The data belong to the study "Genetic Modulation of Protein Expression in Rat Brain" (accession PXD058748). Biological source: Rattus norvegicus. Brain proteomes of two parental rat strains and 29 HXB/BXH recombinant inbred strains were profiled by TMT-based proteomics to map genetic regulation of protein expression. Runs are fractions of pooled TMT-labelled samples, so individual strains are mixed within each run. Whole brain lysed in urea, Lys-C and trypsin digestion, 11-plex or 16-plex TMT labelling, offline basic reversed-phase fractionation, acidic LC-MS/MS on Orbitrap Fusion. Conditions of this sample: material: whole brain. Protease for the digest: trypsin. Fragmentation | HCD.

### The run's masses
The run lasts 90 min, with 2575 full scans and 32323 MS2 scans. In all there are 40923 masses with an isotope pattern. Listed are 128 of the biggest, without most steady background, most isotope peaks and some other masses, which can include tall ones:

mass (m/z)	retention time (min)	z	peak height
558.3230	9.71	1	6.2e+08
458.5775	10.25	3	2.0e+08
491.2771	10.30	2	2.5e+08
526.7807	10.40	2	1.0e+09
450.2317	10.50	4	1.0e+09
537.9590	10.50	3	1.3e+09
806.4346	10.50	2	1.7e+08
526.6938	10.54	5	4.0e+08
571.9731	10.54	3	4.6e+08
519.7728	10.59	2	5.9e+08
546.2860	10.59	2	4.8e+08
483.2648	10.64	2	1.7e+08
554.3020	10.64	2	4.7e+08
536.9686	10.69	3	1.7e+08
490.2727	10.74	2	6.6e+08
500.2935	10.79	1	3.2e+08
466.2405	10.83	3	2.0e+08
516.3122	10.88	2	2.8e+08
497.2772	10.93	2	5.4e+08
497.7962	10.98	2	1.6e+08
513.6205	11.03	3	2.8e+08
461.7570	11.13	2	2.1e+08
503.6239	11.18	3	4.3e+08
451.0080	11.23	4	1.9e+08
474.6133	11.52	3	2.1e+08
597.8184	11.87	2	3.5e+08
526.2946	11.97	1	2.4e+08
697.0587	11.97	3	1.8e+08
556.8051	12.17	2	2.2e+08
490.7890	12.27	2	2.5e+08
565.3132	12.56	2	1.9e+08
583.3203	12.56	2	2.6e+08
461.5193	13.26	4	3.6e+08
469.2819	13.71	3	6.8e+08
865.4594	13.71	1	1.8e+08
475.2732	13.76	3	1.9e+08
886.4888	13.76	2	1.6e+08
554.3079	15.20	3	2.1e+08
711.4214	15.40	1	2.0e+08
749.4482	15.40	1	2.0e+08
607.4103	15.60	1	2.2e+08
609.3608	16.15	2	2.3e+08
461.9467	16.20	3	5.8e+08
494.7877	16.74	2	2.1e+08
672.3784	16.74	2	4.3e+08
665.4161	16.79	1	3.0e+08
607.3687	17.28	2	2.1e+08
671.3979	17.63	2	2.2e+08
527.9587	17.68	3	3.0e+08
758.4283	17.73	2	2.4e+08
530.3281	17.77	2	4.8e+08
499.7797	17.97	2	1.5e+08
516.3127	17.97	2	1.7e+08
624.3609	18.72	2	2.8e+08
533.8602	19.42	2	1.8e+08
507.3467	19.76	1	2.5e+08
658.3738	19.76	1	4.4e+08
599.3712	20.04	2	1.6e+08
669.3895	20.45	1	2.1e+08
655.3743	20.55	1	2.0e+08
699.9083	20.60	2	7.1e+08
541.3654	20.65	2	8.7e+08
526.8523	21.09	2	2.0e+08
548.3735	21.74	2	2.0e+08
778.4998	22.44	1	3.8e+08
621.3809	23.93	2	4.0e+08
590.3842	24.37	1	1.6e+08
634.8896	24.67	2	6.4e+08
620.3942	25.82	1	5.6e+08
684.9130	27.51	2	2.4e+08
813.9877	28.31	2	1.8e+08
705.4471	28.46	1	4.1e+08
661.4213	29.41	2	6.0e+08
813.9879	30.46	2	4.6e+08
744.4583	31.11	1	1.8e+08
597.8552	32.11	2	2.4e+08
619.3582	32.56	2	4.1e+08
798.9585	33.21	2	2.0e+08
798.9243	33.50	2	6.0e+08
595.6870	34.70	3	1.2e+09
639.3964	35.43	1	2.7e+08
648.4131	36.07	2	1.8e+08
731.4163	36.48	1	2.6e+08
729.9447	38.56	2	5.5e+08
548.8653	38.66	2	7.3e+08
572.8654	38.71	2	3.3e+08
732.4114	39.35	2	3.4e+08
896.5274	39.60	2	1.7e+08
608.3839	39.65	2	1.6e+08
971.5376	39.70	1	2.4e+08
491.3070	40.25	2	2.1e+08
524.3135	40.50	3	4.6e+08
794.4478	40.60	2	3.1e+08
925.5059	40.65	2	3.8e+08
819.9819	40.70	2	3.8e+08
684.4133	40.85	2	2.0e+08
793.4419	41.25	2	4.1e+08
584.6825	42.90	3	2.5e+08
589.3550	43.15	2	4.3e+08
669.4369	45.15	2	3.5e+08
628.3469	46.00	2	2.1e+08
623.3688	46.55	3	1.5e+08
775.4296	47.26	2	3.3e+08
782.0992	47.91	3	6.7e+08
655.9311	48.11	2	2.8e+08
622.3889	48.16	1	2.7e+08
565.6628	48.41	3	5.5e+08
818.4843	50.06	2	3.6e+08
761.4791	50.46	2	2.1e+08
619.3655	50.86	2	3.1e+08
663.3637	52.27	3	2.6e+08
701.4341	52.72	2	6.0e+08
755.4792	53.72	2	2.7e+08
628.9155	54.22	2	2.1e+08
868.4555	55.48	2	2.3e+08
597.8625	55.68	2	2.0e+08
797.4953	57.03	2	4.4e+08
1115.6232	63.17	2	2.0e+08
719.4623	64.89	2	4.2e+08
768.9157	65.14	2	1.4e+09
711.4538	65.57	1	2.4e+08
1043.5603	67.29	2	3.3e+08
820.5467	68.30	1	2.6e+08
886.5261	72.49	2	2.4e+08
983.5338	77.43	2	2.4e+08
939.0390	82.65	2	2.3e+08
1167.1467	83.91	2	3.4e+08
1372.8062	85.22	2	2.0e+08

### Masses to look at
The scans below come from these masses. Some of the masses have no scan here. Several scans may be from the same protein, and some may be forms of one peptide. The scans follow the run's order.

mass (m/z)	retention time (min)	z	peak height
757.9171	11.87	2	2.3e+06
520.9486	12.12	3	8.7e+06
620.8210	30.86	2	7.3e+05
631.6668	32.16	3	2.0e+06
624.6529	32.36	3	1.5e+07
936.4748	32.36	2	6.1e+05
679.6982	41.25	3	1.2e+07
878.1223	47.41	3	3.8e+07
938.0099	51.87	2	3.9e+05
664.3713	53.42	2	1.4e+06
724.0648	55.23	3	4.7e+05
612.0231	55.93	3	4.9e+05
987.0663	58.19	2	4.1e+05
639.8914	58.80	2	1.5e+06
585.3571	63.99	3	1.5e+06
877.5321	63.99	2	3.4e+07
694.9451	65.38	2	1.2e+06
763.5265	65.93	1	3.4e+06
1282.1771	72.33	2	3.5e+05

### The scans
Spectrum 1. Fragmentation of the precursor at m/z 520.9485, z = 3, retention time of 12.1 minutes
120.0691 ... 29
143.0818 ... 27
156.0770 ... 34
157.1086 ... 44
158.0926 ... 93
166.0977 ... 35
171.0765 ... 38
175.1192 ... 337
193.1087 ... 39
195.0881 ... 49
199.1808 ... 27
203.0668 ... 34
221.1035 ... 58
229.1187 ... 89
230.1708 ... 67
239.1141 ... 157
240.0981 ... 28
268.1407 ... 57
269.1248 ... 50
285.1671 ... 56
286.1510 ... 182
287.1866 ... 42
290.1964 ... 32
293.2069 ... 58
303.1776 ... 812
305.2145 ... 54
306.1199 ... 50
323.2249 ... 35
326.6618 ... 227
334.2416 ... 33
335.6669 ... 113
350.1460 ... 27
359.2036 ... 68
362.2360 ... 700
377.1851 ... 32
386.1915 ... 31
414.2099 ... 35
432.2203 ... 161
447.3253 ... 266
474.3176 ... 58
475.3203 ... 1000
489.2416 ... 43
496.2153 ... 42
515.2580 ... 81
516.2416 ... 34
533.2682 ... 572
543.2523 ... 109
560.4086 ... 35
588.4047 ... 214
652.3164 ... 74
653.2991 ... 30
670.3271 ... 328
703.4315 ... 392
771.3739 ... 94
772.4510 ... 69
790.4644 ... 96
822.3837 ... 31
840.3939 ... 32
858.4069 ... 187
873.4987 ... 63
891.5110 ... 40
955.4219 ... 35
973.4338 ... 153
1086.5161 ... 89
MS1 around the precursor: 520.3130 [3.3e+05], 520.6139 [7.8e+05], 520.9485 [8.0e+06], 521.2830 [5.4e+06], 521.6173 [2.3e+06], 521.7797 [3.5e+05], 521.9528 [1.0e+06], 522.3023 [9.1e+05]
Matched peaks:
175.1192	y1 +R
303.1776	y2 +Q
432.2203	y3 +E
533.2682	y4 +T
670.3271	y5 +H
335.6669	y5++
771.3739	y6 +T
386.1915	y6++
858.4069	y7 +S
973.4338	y8 +D
1086.5161	y9 +I
362.2360	b1 +(tmtpro)-G
475.3203	b2 +I
588.4047	b3 +I
703.4315	b4 +D
790.4644	b5 +S
891.5110	b6 +T
157.1086	y1-H2O
158.0926	y1-NH3
285.1671	y2-H2O
286.1510	y2-NH3
414.2099	y3-H2O
515.2580	y4-H2O
516.2416	y4-NH3
652.3164	y5-H2O
653.2991	y5-NH3
326.6618	y5-H2O++
377.1851	y6-H2O++
840.3939	y7-H2O
955.4219	y8-H2O
772.4510	b5-H2O
873.4987	b6-H2O
334.2416	a1
447.3253	a2
560.4086	a3
203.0668	internal-DS
221.1035	internal-TH-H2O
229.1187	internal-ID
239.1141	internal-TH
496.2153	internal-HTEQ
305.2145	whole tag
Proposed peptide: (tmtpro)-GIIDSTHTEQR
Probability: 0.99
Source protein: Plasma membrane calcium-transporting ATPase 2 (Atp2b2, P11506)

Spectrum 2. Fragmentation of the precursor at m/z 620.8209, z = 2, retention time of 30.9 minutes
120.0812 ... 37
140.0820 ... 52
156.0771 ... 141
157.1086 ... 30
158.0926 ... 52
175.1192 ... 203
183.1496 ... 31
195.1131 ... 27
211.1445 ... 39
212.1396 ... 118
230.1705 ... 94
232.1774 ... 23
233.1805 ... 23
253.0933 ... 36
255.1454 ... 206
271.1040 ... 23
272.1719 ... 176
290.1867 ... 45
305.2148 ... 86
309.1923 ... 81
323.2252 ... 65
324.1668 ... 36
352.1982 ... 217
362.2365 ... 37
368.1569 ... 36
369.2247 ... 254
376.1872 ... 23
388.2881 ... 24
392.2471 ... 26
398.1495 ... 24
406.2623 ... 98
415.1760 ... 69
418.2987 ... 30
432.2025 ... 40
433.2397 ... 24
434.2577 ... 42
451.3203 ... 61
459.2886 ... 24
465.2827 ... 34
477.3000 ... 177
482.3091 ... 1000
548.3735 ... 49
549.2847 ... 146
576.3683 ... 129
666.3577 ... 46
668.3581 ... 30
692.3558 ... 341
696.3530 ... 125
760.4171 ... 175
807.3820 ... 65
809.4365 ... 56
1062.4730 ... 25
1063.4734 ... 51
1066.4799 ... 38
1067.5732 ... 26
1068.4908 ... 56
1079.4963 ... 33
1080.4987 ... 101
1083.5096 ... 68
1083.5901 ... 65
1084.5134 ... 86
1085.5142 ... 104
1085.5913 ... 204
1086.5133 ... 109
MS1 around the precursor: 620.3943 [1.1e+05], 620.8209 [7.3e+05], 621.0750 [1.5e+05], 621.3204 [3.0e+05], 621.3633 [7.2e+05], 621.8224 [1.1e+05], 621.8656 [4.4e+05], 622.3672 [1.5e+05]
Matched peaks:
175.1192	y1 +R
272.1719	y2 +P
432.2025	y3 +C(cam)
692.3558	y5 +FI
807.3820	y6 +D
434.2577	b1 +(tmtpro)-E
549.2847	b2 +D
696.3530	b3 +F
809.4365	b4 +I
157.1086	y1-H2O
158.0926	y1-NH3
255.1454	y2-NH3
415.1760	y3-NH3
406.2623	a1
668.3581	a3
376.1872	internal-DFI
120.0812	imm. F
305.2148	whole tag
Proposed peptide: (tmtpro)-EDFIC(cam)PR
Probability: 0.98
Source protein: SANT and BTB domain regulator of class switch recombination (Sanbr, A1A5R8)

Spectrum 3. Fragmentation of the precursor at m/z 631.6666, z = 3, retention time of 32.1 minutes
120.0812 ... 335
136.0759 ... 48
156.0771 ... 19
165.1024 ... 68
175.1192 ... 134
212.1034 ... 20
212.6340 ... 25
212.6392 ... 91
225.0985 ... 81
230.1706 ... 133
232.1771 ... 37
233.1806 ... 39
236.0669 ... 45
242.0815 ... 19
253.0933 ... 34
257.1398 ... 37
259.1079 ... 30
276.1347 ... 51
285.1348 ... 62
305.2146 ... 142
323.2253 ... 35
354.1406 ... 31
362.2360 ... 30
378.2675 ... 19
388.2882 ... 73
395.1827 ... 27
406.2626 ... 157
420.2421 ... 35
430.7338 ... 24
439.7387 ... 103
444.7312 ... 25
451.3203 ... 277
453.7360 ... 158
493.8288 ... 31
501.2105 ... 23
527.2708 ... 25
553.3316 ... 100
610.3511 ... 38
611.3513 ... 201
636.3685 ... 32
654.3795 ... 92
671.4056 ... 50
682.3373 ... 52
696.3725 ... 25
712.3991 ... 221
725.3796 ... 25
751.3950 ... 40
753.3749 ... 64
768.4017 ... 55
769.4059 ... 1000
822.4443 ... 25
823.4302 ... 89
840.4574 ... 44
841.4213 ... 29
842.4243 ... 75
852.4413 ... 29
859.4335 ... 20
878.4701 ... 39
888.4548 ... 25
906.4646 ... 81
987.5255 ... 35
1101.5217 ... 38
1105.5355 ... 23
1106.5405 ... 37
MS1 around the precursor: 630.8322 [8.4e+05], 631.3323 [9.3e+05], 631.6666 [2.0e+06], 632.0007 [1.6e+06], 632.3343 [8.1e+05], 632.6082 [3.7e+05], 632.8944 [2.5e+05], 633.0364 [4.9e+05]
Matched peaks:
451.3203	y1 +K(tmtpro)
611.3513	y2 +C(cam)
712.3991	y3 +T
840.4574	y4 +Q
987.5255	y5 +F
406.2626	b1 +(tmtpro)-T
553.3316	b2 +F
654.3795	b3 +T
769.4059	b4 +D
906.4646	b5 +H
453.7360	b5++
527.2708	b6++ +F
822.4443	y4-H2O
823.4302	y4-NH3
636.3685	b3-H2O
751.3950	b4-H2O
888.4548	b5-H2O
444.7312	b5-H2O++
378.2675	a1
878.4701	a5
225.0985	internal-DH-CO
253.0933	internal-DH
257.1398	internal-HF-CO
276.1347	internal-FQ
285.1348	internal-HF
354.1406	internal-TDH
501.2105	internal-FTDH
120.0812	imm. F
305.2146	whole tag
Proposed peptide: (tmtpro)-TFTDHFQTC(cam)K(tmtpro)
Probability: 0.99
Source protein: Repulsive guidance molecule BMP co-receptor a (Rgma, D4A188)

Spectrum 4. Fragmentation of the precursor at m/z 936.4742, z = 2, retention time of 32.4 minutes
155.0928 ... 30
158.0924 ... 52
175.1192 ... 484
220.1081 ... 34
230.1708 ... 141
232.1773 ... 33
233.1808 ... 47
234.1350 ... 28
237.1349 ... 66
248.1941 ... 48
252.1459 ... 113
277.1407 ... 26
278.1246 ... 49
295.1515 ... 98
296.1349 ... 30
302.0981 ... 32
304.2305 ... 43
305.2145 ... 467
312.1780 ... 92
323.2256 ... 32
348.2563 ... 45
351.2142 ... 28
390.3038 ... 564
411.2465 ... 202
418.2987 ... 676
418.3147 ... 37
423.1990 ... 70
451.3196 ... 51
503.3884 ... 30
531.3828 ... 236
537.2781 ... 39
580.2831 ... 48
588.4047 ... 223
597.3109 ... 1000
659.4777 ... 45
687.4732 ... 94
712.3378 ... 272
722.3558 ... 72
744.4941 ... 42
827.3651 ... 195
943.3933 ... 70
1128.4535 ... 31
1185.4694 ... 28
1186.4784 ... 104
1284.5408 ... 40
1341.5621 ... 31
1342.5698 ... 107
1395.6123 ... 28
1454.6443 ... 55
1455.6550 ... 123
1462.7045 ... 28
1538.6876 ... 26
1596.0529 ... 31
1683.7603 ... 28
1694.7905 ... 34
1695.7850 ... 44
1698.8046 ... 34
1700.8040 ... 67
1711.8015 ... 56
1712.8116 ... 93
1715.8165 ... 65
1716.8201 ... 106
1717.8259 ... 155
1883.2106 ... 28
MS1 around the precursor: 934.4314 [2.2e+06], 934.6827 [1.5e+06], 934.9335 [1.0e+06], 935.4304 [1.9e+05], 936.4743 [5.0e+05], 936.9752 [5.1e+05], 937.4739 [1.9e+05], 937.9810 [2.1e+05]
Matched peaks:
175.1192	y1 +R
312.1780	y2 +H
411.2465	y3 +V
597.3109	y5 +GE
712.3378	y6 +D
827.3651	y7 +D
1128.4535	y10 +GED
1185.4694	y11 +G
1284.5408	y12 +V
1341.5621	y13 +G
1454.6443	y14 +L
418.2987	b1 +(tmtpro)-I
531.3828	b2 +L
588.4047	b3 +G
687.4732	b4 +V
744.4941	b5 +G
158.0924	y1-NH3
295.1515	y2-NH3
580.2831	y5-NH3
390.3038	a1
503.3884	a2
659.4777	a4
237.1349	internal-VH
302.0981	internal-GED
423.1990	internal-GEVH
305.2145	whole tag
Proposed peptide: (tmtpro)-ILGVGGEDDDGEVHR
Probability: 0.99
Source protein: Tumor protein p53-inducible protein 11 (Tp53i11, B3DMA0)

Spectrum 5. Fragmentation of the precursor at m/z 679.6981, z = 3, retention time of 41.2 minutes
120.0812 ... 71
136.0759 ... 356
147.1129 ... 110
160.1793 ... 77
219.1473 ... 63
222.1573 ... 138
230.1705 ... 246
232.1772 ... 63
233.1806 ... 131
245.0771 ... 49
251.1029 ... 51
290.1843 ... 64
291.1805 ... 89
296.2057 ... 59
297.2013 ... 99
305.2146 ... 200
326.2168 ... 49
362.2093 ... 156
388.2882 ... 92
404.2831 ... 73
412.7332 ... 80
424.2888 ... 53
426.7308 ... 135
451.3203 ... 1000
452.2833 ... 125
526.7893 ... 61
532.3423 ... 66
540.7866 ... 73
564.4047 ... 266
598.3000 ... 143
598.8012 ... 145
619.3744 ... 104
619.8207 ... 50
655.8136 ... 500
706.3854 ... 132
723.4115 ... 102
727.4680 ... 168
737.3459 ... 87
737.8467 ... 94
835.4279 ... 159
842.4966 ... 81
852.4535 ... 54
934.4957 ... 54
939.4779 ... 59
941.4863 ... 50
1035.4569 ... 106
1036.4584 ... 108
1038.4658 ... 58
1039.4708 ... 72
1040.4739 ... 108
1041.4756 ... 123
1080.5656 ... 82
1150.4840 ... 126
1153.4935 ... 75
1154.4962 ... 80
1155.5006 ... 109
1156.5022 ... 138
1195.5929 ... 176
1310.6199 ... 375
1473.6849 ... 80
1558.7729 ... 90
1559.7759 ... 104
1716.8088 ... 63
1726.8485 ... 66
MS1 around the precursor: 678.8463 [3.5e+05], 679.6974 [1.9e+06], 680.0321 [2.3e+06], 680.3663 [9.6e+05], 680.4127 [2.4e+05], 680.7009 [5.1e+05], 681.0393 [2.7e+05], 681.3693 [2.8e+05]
Matched peaks:
451.3203	y1 +K(tmtpro)
564.4047	y2 +I
727.4680	y3 +Y
842.4966	y4 +D
452.2833	b1 +(tmtpro)-F
723.4115	b3 +RD
362.2093	b3++
852.4535	b4 +E
426.7308	b4++
1080.5656	b6 +VE
540.7866	b6++
1195.5929	b7 +D
598.3000	b7++
1310.6199	b8 +D
655.8136	b8++
1473.6849	b9 +Y
737.3459	b9++
706.3854	b3-NH3
835.4279	b4-NH3
934.4957	b5-NH3
424.2888	a1
245.0771	internal-DE
120.0812	imm. F
136.0759	imm. Y
305.2146	whole tag
598.8012	b7++ M+1
737.8467	b9++ M+1
Proposed peptide: (tmtpro)-FRDEVEDDYIK(tmtpro)
Probability: 0.85
Alternative assignments: anything else (confidence 0.15)
Source protein: SPARC/osteonectin, cwcv and kazal like domains proteoglycan 2 (Spock2, A0ABK0M3A9)

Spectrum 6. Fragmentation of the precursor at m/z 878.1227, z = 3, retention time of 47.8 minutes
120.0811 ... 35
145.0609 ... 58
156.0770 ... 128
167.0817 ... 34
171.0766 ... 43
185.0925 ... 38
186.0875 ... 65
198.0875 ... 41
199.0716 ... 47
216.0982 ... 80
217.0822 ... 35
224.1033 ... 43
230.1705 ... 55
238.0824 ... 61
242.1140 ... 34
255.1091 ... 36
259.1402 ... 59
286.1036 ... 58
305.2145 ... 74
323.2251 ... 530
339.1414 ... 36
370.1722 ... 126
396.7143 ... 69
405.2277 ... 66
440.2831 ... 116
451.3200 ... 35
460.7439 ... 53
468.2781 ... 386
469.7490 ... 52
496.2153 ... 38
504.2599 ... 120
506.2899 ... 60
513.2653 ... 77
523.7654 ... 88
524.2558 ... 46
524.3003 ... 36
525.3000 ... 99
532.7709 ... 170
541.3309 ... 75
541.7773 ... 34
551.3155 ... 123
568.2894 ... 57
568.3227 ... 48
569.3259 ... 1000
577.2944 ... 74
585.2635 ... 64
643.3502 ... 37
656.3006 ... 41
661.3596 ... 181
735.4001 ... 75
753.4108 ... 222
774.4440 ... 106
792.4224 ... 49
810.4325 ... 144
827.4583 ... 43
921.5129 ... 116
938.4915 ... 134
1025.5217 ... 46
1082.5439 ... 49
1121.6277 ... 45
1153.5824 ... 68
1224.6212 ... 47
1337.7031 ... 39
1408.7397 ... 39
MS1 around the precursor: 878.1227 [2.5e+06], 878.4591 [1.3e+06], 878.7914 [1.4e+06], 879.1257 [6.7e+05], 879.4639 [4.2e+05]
Matched peaks: none made
Proposed peptide: unidentified

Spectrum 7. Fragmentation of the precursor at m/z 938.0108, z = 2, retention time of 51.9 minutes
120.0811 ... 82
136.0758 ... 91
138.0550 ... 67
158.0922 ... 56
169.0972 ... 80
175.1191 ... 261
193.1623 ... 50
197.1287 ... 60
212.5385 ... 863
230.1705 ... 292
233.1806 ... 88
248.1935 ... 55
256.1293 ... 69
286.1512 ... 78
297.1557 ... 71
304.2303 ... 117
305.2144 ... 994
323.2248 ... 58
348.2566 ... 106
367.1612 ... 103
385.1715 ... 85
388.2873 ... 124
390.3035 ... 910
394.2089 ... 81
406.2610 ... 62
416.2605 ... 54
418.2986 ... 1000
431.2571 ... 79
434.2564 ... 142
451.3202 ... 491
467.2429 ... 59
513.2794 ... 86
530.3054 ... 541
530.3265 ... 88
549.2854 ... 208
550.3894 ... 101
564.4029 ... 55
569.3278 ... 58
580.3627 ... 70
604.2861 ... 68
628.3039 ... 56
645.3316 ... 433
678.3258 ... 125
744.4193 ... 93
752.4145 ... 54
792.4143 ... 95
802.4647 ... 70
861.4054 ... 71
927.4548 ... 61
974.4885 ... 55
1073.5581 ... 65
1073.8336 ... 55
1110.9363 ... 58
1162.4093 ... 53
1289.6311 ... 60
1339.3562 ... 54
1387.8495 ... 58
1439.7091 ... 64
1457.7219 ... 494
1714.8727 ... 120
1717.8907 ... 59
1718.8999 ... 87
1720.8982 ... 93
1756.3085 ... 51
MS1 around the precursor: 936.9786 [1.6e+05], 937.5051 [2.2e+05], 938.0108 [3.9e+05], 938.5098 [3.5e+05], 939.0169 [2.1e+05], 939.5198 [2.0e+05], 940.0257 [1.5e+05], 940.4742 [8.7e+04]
Matched peaks:
175.1191	y1 +R
416.2605	y3 +LQ
530.3054	y4 +N
645.3316	y5 +D
861.4054	y7 +TD
974.4885	y8 +L
1073.5581	y9 +V
1289.6311	y11 +SE
1457.7219	y13 +PA
418.2986	b1 +(tmtpro)-I
802.4647	b5
158.0922	y1-NH3
286.1512	y2-NH3
513.2794	y4-NH3
628.3039	y5-NH3
1439.7091	y13-H2O
390.3035	a1
169.0972	internal-PA
256.1293	internal-PAS
385.1715	internal-PASE
305.2144	whole tag
Proposed peptide: (tmtpro)-IPASEVLTDDNLQR
Probability: 0.99
Source protein: Protection of telomeres protein 1 (Pot1, A0A0G2JX31)

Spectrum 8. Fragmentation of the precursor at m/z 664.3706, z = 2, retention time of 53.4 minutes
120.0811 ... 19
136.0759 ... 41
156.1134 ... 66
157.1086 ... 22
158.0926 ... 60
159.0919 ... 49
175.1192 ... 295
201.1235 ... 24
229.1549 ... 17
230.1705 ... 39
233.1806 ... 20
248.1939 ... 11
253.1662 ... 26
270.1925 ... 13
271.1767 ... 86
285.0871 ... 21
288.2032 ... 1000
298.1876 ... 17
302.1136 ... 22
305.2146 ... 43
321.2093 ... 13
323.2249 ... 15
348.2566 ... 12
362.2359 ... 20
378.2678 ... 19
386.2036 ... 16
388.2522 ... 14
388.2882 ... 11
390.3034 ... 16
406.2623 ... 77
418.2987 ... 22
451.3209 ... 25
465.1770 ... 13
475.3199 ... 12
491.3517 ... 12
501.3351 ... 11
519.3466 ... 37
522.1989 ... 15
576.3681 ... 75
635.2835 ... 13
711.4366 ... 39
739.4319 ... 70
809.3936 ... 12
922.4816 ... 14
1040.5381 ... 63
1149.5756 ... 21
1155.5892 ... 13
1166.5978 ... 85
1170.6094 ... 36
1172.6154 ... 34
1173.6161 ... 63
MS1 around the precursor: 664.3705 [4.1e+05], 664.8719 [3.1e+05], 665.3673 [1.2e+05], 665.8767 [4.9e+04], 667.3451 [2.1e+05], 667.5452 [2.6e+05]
Matched peaks:
175.1192	y1 +R
288.2032	y2 +I
809.3936	y6
922.4816	y7 +L
406.2623	b1 +(tmtpro)-T
519.3466	b2 +L
576.3681	b3 +G
739.4319	b4 +Y
1040.5381	b6 +WD
157.1086	y1-H2O
158.0926	y1-NH3
270.1925	y2-H2O
271.1767	y2-NH3
386.2036	y3-NH3
501.3351	b2-H2O
378.2678	a1
491.3517	a2
711.4366	a4
302.1136	internal-WD
465.1770	internal-YWD
522.1989	internal-GYWD
136.0759	imm. Y
159.0919	imm. W
305.2146	whole tag
Proposed peptide: (tmtpro)-TLGYWDIR
Probability: 0.99
Source protein: Glutathione S-transferase Mu 2 (Gstm2, P08010) (or a close relative)

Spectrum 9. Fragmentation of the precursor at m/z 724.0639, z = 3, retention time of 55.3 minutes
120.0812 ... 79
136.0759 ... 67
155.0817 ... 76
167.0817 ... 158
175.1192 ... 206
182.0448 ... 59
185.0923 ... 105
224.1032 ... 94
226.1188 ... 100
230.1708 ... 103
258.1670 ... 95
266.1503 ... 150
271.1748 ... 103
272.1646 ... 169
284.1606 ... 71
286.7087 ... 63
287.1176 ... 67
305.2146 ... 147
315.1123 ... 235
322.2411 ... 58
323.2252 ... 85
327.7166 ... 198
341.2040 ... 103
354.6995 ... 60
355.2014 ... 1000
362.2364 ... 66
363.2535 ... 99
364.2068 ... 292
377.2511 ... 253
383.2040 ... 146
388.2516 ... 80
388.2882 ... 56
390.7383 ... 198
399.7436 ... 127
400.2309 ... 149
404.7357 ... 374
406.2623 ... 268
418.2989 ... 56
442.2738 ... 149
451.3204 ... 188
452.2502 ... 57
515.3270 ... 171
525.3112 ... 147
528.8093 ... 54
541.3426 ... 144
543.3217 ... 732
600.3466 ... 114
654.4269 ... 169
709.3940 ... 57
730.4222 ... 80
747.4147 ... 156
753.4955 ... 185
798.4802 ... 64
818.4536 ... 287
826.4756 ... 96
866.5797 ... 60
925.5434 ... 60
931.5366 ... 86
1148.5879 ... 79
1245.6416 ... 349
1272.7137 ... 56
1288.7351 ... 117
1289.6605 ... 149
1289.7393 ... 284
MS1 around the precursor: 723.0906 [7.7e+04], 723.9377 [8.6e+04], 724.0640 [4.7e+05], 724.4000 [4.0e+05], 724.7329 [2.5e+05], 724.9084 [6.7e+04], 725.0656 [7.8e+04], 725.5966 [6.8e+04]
Matched peaks:
175.1192	y1 +R
400.2309	y3 +PQ
600.3466	y5 +SL
747.4147	y6 +F
818.4536	y7 +A
931.5366	y8 +I
1148.5879	y10 +GC(cam)
1245.6416	y11 +P
406.2623	b1 +(tmtpro)-T
543.3217	b2 +H
272.1646	b2++
364.2068	b4++ +PS
826.4756	b5 +V
925.5434	b6 +V
383.2040	y3-NH3
525.3112	b2-H2O
709.3940	b4-H2O
355.2014	b4-H2O++
404.7357	b5-H2O++
515.3270	a2
798.4802	a5
155.0817	internal-PG
167.0817	internal-PS-H2O
185.0923	internal-PS
226.1188	internal-PQ
266.1503	internal-PSV-H2O
284.1606	internal-PSV
315.1123	internal-PGC(cam)
120.0812	imm. F
305.2146	whole tag
Proposed peptide: (tmtpro)-THPSVVPGC(cam)IAFSLPQR
Probability: 0.99
Source protein: Vesicle-fusing ATPase (Nsf, Q9QUL6)

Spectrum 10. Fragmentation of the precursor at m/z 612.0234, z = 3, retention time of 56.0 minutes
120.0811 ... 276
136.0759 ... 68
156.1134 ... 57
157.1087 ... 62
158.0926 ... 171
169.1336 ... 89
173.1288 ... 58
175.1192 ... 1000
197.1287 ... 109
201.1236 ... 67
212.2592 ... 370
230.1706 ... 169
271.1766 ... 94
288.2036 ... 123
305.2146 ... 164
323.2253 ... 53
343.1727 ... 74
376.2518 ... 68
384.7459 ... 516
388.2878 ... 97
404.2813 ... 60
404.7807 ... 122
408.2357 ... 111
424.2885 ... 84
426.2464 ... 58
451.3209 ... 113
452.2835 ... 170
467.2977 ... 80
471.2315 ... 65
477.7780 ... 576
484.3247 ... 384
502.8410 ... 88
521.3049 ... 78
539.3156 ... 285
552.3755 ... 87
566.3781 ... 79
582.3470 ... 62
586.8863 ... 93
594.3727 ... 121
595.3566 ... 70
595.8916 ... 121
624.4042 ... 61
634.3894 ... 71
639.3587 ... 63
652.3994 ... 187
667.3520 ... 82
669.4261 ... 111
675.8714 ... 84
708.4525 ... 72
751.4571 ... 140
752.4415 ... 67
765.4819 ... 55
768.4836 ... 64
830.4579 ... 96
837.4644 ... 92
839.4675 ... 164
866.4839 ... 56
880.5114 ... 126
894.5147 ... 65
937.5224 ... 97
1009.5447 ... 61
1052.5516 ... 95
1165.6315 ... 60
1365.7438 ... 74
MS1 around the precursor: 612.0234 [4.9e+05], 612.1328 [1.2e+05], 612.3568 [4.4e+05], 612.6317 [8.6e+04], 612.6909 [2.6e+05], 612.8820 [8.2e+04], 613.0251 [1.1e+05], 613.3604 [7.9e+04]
Matched peaks:
175.1192	y1 +R
288.2036	y2 +L
484.3247	y4 +PV
768.4836	y6 +RQ
384.7459	y6++
477.7780	y8++ +AD
452.2835	b1 +(tmtpro)-F
539.3156	b2 +S
652.3994	b3 +I
765.4819	b4 +L
880.5114	b5 +D
675.8714	b9++
157.1087	y1-H2O
158.0926	y1-NH3
271.1766	y2-NH3
467.2977	y4-NH3
595.3566	y5-NH3
751.4571	y6-NH3
866.4839	y7-NH3
937.5224	y8-NH3
1052.5516	y9-NH3
1165.6315	y10-NH3
1365.7438	y12-NH3
521.3049	b2-H2O
634.3894	b3-H2O
667.3520	b9-NH3++
424.2885	a1
624.4042	a3
169.1336	internal-PV-CO
173.1288	internal-SI-CO
197.1287	internal-PV
201.1236	internal-SI
343.1727	internal-ADR
471.2315	internal-ADRQ
120.0811	imm. F
305.2146	whole tag
Proposed peptide: (tmtpro)-FSILDADRQPVLR
Probability: 0.99
Source protein: Phospholipid scramblase 3 (Plscr3, Q6QBQ4)

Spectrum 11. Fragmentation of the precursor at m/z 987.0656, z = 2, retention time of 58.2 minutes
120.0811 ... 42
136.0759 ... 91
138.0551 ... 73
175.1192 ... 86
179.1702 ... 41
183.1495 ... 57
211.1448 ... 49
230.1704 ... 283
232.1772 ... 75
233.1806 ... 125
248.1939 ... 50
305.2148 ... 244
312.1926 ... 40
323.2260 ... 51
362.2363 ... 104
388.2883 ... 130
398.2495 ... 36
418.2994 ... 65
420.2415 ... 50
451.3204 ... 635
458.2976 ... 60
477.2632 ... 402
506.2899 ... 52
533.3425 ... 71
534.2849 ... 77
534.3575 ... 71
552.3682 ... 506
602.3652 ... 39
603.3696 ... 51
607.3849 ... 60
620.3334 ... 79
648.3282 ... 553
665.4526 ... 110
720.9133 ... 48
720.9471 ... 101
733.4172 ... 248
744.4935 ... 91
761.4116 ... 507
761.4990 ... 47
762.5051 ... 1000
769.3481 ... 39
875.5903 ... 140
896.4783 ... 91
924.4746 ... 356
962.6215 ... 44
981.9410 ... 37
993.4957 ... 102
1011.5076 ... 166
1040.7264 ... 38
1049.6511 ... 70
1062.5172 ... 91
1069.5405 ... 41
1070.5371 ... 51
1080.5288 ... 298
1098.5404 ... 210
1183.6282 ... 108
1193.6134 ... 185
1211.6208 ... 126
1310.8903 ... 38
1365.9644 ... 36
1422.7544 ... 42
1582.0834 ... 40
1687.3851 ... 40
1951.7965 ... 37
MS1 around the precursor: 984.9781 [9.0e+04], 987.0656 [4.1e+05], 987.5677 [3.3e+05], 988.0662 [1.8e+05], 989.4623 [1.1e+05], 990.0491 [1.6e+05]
Matched peaks:
451.3204	y1 +K(tmtpro)
552.3682	y2 +T
665.4526	y3 +L
762.5051	y4 +P
875.5903	y5 +L
962.6215	y6 +S
1049.6511	y7 +S
362.2363	b1 +(tmtpro)-G
477.2632	b2 +D
534.2849	b3 +G
648.3282	b4 +N
761.4116	b5 +L
924.4746	b6 +Y
1011.5076	b7 +S
1098.5404	b8 +S
1211.6208	b9 +L
534.3575	y2-H2O
744.4935	y4-H2O
993.4957	b7-H2O
1080.5288	b8-H2O
1193.6134	b9-H2O
506.2899	a3
620.3334	a4
733.4172	a5
896.4783	a6
1183.6282	a9
183.1495	internal-LP-CO
211.1448	internal-LP
312.1926	internal-PLT
136.0759	imm. Y
305.2148	whole tag
Proposed peptide: (tmtpro)-GDGNLYSSLPLTK(tmtpro)
Probability: 0.99
Source protein: Tumor necrosis factor receptor superfamily member 16 (Ngfr, P07174)

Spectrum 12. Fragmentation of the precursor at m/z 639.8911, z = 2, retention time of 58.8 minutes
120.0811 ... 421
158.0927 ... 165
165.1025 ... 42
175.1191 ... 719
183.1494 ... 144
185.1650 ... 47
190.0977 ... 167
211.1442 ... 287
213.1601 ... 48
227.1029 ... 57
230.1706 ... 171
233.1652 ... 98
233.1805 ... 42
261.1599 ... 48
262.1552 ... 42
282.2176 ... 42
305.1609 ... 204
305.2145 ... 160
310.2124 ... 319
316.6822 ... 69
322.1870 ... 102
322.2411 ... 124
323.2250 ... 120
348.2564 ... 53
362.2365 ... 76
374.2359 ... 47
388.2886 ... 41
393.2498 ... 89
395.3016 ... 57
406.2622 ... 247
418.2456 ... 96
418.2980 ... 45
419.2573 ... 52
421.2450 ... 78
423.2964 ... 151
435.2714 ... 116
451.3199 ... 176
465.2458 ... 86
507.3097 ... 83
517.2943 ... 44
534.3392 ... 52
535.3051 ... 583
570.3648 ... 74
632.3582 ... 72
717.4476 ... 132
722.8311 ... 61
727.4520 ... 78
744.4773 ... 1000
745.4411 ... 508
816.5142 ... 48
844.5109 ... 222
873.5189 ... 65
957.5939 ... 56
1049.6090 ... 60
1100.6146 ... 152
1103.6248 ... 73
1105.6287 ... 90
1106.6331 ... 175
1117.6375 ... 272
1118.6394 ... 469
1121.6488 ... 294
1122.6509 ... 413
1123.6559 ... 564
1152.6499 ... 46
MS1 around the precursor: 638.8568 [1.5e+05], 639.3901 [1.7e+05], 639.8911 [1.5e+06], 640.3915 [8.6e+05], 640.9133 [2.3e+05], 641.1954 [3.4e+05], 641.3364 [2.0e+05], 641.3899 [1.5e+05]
Matched peaks:
175.1191	y1 +R
322.1870	y2 +F
435.2714	y3 +L
534.3392	y4 +V
744.4773	y6 +PL
873.5189	y7 +E
406.2622	b1 +(tmtpro)-T
535.3051	b2 +E
632.3582	b3 +P
745.4411	b4 +L
844.5109	b5 +V
957.5939	b6 +L
158.0927	y1-NH3
305.1609	y2-NH3
418.2456	y3-NH3
727.4520	y6-NH3
517.2943	b2-H2O
507.3097	a2
717.4476	a4
816.5142	a5
183.1494	internal-PL-CO
185.1650	internal-LV-CO
211.1442	internal-PL
213.1601	internal-LV
227.1029	internal-EP
233.1652	internal-LF-CO
261.1599	internal-LF
310.2124	internal-PLV
423.2964	internal-PLVL
570.3648	internal-PLVLF
120.0811	imm. F
305.2145	whole tag
Proposed peptide: (tmtpro)-TEPLVLFR
Probability: 0.99
Source protein: Nucleolar protein 11 (Nol11, A0A0G2K1A9)

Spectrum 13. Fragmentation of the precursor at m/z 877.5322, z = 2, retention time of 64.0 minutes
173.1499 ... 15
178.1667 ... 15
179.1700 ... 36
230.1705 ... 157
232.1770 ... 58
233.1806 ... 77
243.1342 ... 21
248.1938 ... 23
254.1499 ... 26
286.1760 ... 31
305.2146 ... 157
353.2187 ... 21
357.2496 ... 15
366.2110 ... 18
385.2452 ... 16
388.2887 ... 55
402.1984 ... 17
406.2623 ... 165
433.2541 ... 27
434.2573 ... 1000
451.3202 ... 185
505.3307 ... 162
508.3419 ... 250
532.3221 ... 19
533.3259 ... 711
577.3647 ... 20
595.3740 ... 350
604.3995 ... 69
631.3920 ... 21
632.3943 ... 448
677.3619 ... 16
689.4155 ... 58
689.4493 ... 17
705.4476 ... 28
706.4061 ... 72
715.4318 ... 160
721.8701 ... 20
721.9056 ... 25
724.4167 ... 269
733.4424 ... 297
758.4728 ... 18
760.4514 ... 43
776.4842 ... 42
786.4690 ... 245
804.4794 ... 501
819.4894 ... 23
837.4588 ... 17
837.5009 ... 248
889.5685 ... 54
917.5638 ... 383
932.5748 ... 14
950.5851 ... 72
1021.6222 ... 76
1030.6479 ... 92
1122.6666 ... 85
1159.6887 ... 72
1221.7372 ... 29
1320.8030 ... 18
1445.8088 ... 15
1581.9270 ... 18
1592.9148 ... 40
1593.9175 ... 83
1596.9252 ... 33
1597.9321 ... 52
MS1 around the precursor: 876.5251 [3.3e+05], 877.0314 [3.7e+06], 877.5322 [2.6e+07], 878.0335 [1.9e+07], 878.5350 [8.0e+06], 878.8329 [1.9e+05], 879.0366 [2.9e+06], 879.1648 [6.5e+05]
Matched peaks:
451.3202	y1 +K(tmtpro)
508.3419	y2 +G
595.3740	y3 +S
724.4167	y4 +E
837.5009	y5 +I
950.5851	y6 +I
1021.6222	y7 +A
1122.6666	y8 +T
1221.7372	y9 +V
1320.8030	y10 +V
434.2573	b1 +(tmtpro)-E
533.3259	b2 +V
632.3943	b3 +V
733.4424	b4 +T
804.4794	b5 +A
917.5638	b6 +I
1030.6479	b7 +I
1159.6887	b8 +E
577.3647	y3-H2O
706.4061	y4-H2O
819.4894	y5-H2O
932.5748	y6-H2O
715.4318	b4-H2O
786.4690	b5-H2O
406.2623	a1
505.3307	a2
604.3995	a3
705.4476	a4
776.4842	a5
889.5685	a6
243.1342	internal-IE
286.1760	internal-TAI
385.2452	internal-VTAI
305.2146	whole tag
Proposed peptide: (tmtpro)-EVVTAIIESGK(tmtpro)
Probability: 0.99
Source protein: RCG52346, isoform CRA_b (rCG_52346, A6K128)

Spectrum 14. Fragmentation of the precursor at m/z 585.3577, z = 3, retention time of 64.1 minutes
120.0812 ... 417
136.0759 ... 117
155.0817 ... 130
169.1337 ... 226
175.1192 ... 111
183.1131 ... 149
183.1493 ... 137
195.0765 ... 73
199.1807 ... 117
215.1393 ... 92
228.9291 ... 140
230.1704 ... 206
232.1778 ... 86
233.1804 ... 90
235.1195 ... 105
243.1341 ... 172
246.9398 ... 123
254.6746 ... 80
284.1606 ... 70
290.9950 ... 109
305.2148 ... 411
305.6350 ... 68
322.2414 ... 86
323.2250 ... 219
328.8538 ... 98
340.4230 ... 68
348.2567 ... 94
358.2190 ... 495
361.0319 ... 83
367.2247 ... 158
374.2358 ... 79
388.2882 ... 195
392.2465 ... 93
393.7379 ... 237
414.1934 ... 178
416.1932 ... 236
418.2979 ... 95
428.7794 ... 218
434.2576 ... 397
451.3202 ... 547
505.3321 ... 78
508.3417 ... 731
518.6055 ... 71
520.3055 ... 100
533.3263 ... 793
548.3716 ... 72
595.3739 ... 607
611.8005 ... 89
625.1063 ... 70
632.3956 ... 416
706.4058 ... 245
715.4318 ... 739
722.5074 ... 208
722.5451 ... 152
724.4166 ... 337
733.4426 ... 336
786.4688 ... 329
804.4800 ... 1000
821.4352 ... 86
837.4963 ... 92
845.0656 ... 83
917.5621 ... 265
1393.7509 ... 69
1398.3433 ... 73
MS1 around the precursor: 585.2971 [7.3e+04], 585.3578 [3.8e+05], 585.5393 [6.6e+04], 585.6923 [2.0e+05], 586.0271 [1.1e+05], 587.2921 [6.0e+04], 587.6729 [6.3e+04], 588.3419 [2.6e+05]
The same neutral mass as scan 13, in a different charge state and at about the same time. Recurring here: that scan's b4, b5, b6, y1, y2, y3, y4 and y5.
Matched peaks:
451.3202	y1 +K(tmtpro)
508.3417	y2 +G
254.6746	y2++
595.3739	y3 +S
724.4166	y4 +E
837.4963	y5 +I
434.2576	b1 +(tmtpro)-E
533.3263	b2 +V
632.3956	b3 +V
733.4426	b4 +T
804.4800	b5 +A
917.5621	b6 +I
706.4058	y4-H2O
715.4318	b4-H2O
786.4688	b5-H2O
505.3321	a2
215.1393	internal-IE-CO
243.1341	internal-IE
305.2148	whole tag
Proposed peptide: (tmtpro)-EVVTAIIESGK(tmtpro)
Probability: 0.99
Source protein: RCG52346, isoform CRA_b (rCG_52346, A6K128)

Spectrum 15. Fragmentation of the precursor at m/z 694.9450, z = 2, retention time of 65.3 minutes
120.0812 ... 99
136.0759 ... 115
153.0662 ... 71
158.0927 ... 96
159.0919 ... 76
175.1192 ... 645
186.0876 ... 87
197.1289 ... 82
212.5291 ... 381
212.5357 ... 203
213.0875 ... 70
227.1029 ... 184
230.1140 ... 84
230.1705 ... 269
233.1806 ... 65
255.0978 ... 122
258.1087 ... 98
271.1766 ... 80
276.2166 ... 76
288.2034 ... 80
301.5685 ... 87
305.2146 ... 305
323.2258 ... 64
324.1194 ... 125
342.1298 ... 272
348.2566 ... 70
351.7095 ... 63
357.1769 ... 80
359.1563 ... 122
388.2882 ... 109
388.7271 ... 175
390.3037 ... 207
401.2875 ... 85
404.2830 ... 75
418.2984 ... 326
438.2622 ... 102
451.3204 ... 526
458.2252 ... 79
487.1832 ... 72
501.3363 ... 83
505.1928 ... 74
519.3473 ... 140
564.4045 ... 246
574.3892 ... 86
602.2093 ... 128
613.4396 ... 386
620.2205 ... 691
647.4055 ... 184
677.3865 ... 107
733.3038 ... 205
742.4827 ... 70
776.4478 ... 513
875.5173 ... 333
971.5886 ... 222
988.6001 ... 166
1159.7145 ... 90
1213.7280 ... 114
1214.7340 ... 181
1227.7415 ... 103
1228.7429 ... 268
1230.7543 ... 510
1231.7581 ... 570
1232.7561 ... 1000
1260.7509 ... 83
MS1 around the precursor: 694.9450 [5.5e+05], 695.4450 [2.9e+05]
Matched peaks:
175.1192	y1 +R
288.2034	y2 +L
401.2875	y3 +L
613.4396	y5 +VL
742.4827	y6 +E
971.5886	y8 +TQ
418.2984	b1 +(tmtpro)-L
519.3473	b2 +T
647.4055	b3 +Q
776.4478	b4 +E
875.5173	b5 +V
988.6001	b6 +L
158.0927	y1-NH3
271.1766	y2-NH3
501.3363	b2-H2O
390.3037	a1
357.1769	internal-QEV
359.1563	internal-TQE
458.2252	internal-TQEV
305.2146	whole tag
Proposed peptide: (tmtpro)-LTQEVLLLR
Probability: 0.99
Source protein: Myomegalin (Pde4dip, Q9WUJ3)

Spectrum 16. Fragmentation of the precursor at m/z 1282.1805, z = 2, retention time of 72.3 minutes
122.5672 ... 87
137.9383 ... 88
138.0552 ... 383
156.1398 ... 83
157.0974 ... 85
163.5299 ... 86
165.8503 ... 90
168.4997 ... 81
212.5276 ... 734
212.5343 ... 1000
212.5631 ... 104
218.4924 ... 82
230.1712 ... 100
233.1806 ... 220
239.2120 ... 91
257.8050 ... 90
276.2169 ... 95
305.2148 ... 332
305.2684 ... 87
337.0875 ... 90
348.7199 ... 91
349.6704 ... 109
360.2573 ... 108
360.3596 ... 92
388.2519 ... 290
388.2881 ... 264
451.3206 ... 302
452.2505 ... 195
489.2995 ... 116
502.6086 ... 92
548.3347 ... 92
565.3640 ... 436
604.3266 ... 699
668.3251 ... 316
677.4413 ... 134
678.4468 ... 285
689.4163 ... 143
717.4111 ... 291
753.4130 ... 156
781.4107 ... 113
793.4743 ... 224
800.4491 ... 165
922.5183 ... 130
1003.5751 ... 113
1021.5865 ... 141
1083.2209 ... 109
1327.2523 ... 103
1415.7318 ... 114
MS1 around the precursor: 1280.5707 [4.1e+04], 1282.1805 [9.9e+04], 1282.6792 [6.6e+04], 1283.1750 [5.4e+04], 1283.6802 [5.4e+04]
Matched peaks:
451.3206	y1 +K(tmtpro)
565.3640	y2 +N
678.4468	y3 +I
793.4743	y4 +D
922.5183	y5 +E
1021.5865	y6 +V
452.2505	b1 +(tmtpro)-M(ox)
668.3251	b3 +TD
781.4107	b4 +I
548.3347	y2-NH3
1003.5751	y6-H2O
489.2995	b2-CH4SO
604.3266	b3-CH4SO
717.4111	b4-CH4SO
753.4130	a4
305.2148	whole tag
Proposed peptide: (tmtpro)-M(ox)TDIM(ox)TEGITIVEDINK(tmtpro)
Probability: 0.99
Source protein: Syntaxin-binding protein 1 (Stxbp1, P61765)

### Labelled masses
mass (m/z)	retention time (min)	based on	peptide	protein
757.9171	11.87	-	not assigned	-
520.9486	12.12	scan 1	(tmtpro)-GIIDSTHTEQR	Atp2b2
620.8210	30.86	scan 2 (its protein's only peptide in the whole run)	(tmtpro)-EDFIC(cam)PR	Sanbr (rests on one peptide)
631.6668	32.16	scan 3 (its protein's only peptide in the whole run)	(tmtpro)-TFTDHFQTC(cam)K(tmtpro)	Rgma (rests on one peptide)
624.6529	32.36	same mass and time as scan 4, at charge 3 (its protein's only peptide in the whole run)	(tmtpro)-ILGVGGEDDDGEVHR	Tp53i11 (rests on one peptide)
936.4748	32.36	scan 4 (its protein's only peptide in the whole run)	(tmtpro)-ILGVGGEDDDGEVHR	Tp53i11 (rests on one peptide)
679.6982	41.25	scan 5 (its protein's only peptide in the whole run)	(tmtpro)-FRDEVEDDYIK(tmtpro)	Spock2 (rests on one peptide)
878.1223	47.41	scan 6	not assigned	-
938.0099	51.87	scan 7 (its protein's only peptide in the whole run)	(tmtpro)-IPASEVLTDDNLQR	Pot1 (rests on one peptide)
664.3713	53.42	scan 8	(tmtpro)-TLGYWDIR	Gstm2 (or a close relative)
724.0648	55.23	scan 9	(tmtpro)-THPSVVPGC(cam)IAFSLPQR	Nsf
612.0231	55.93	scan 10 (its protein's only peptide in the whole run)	(tmtpro)-FSILDADRQPVLR	Plscr3 (rests on one peptide)
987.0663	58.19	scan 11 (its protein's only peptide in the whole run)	(tmtpro)-GDGNLYSSLPLTK(tmtpro)	Ngfr (rests on one peptide)
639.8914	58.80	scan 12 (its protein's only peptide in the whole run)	(tmtpro)-TEPLVLFR	Nol11 (rests on one peptide)
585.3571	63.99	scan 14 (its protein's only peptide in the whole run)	(tmtpro)-EVVTAIIESGK(tmtpro)	RCG52346, isoform CRA_b (A6K128) (rests on one peptide)
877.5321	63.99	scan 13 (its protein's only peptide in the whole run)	(tmtpro)-EVVTAIIESGK(tmtpro)	RCG52346, isoform CRA_b (A6K128) (rests on one peptide)
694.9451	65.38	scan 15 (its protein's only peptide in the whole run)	(tmtpro)-LTQEVLLLR	Pde4dip (rests on one peptide)
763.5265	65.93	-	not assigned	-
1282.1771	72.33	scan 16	(tmtpro)-M(ox)TDIM(ox)TEGITIVEDINK(tmtpro)	Stxbp1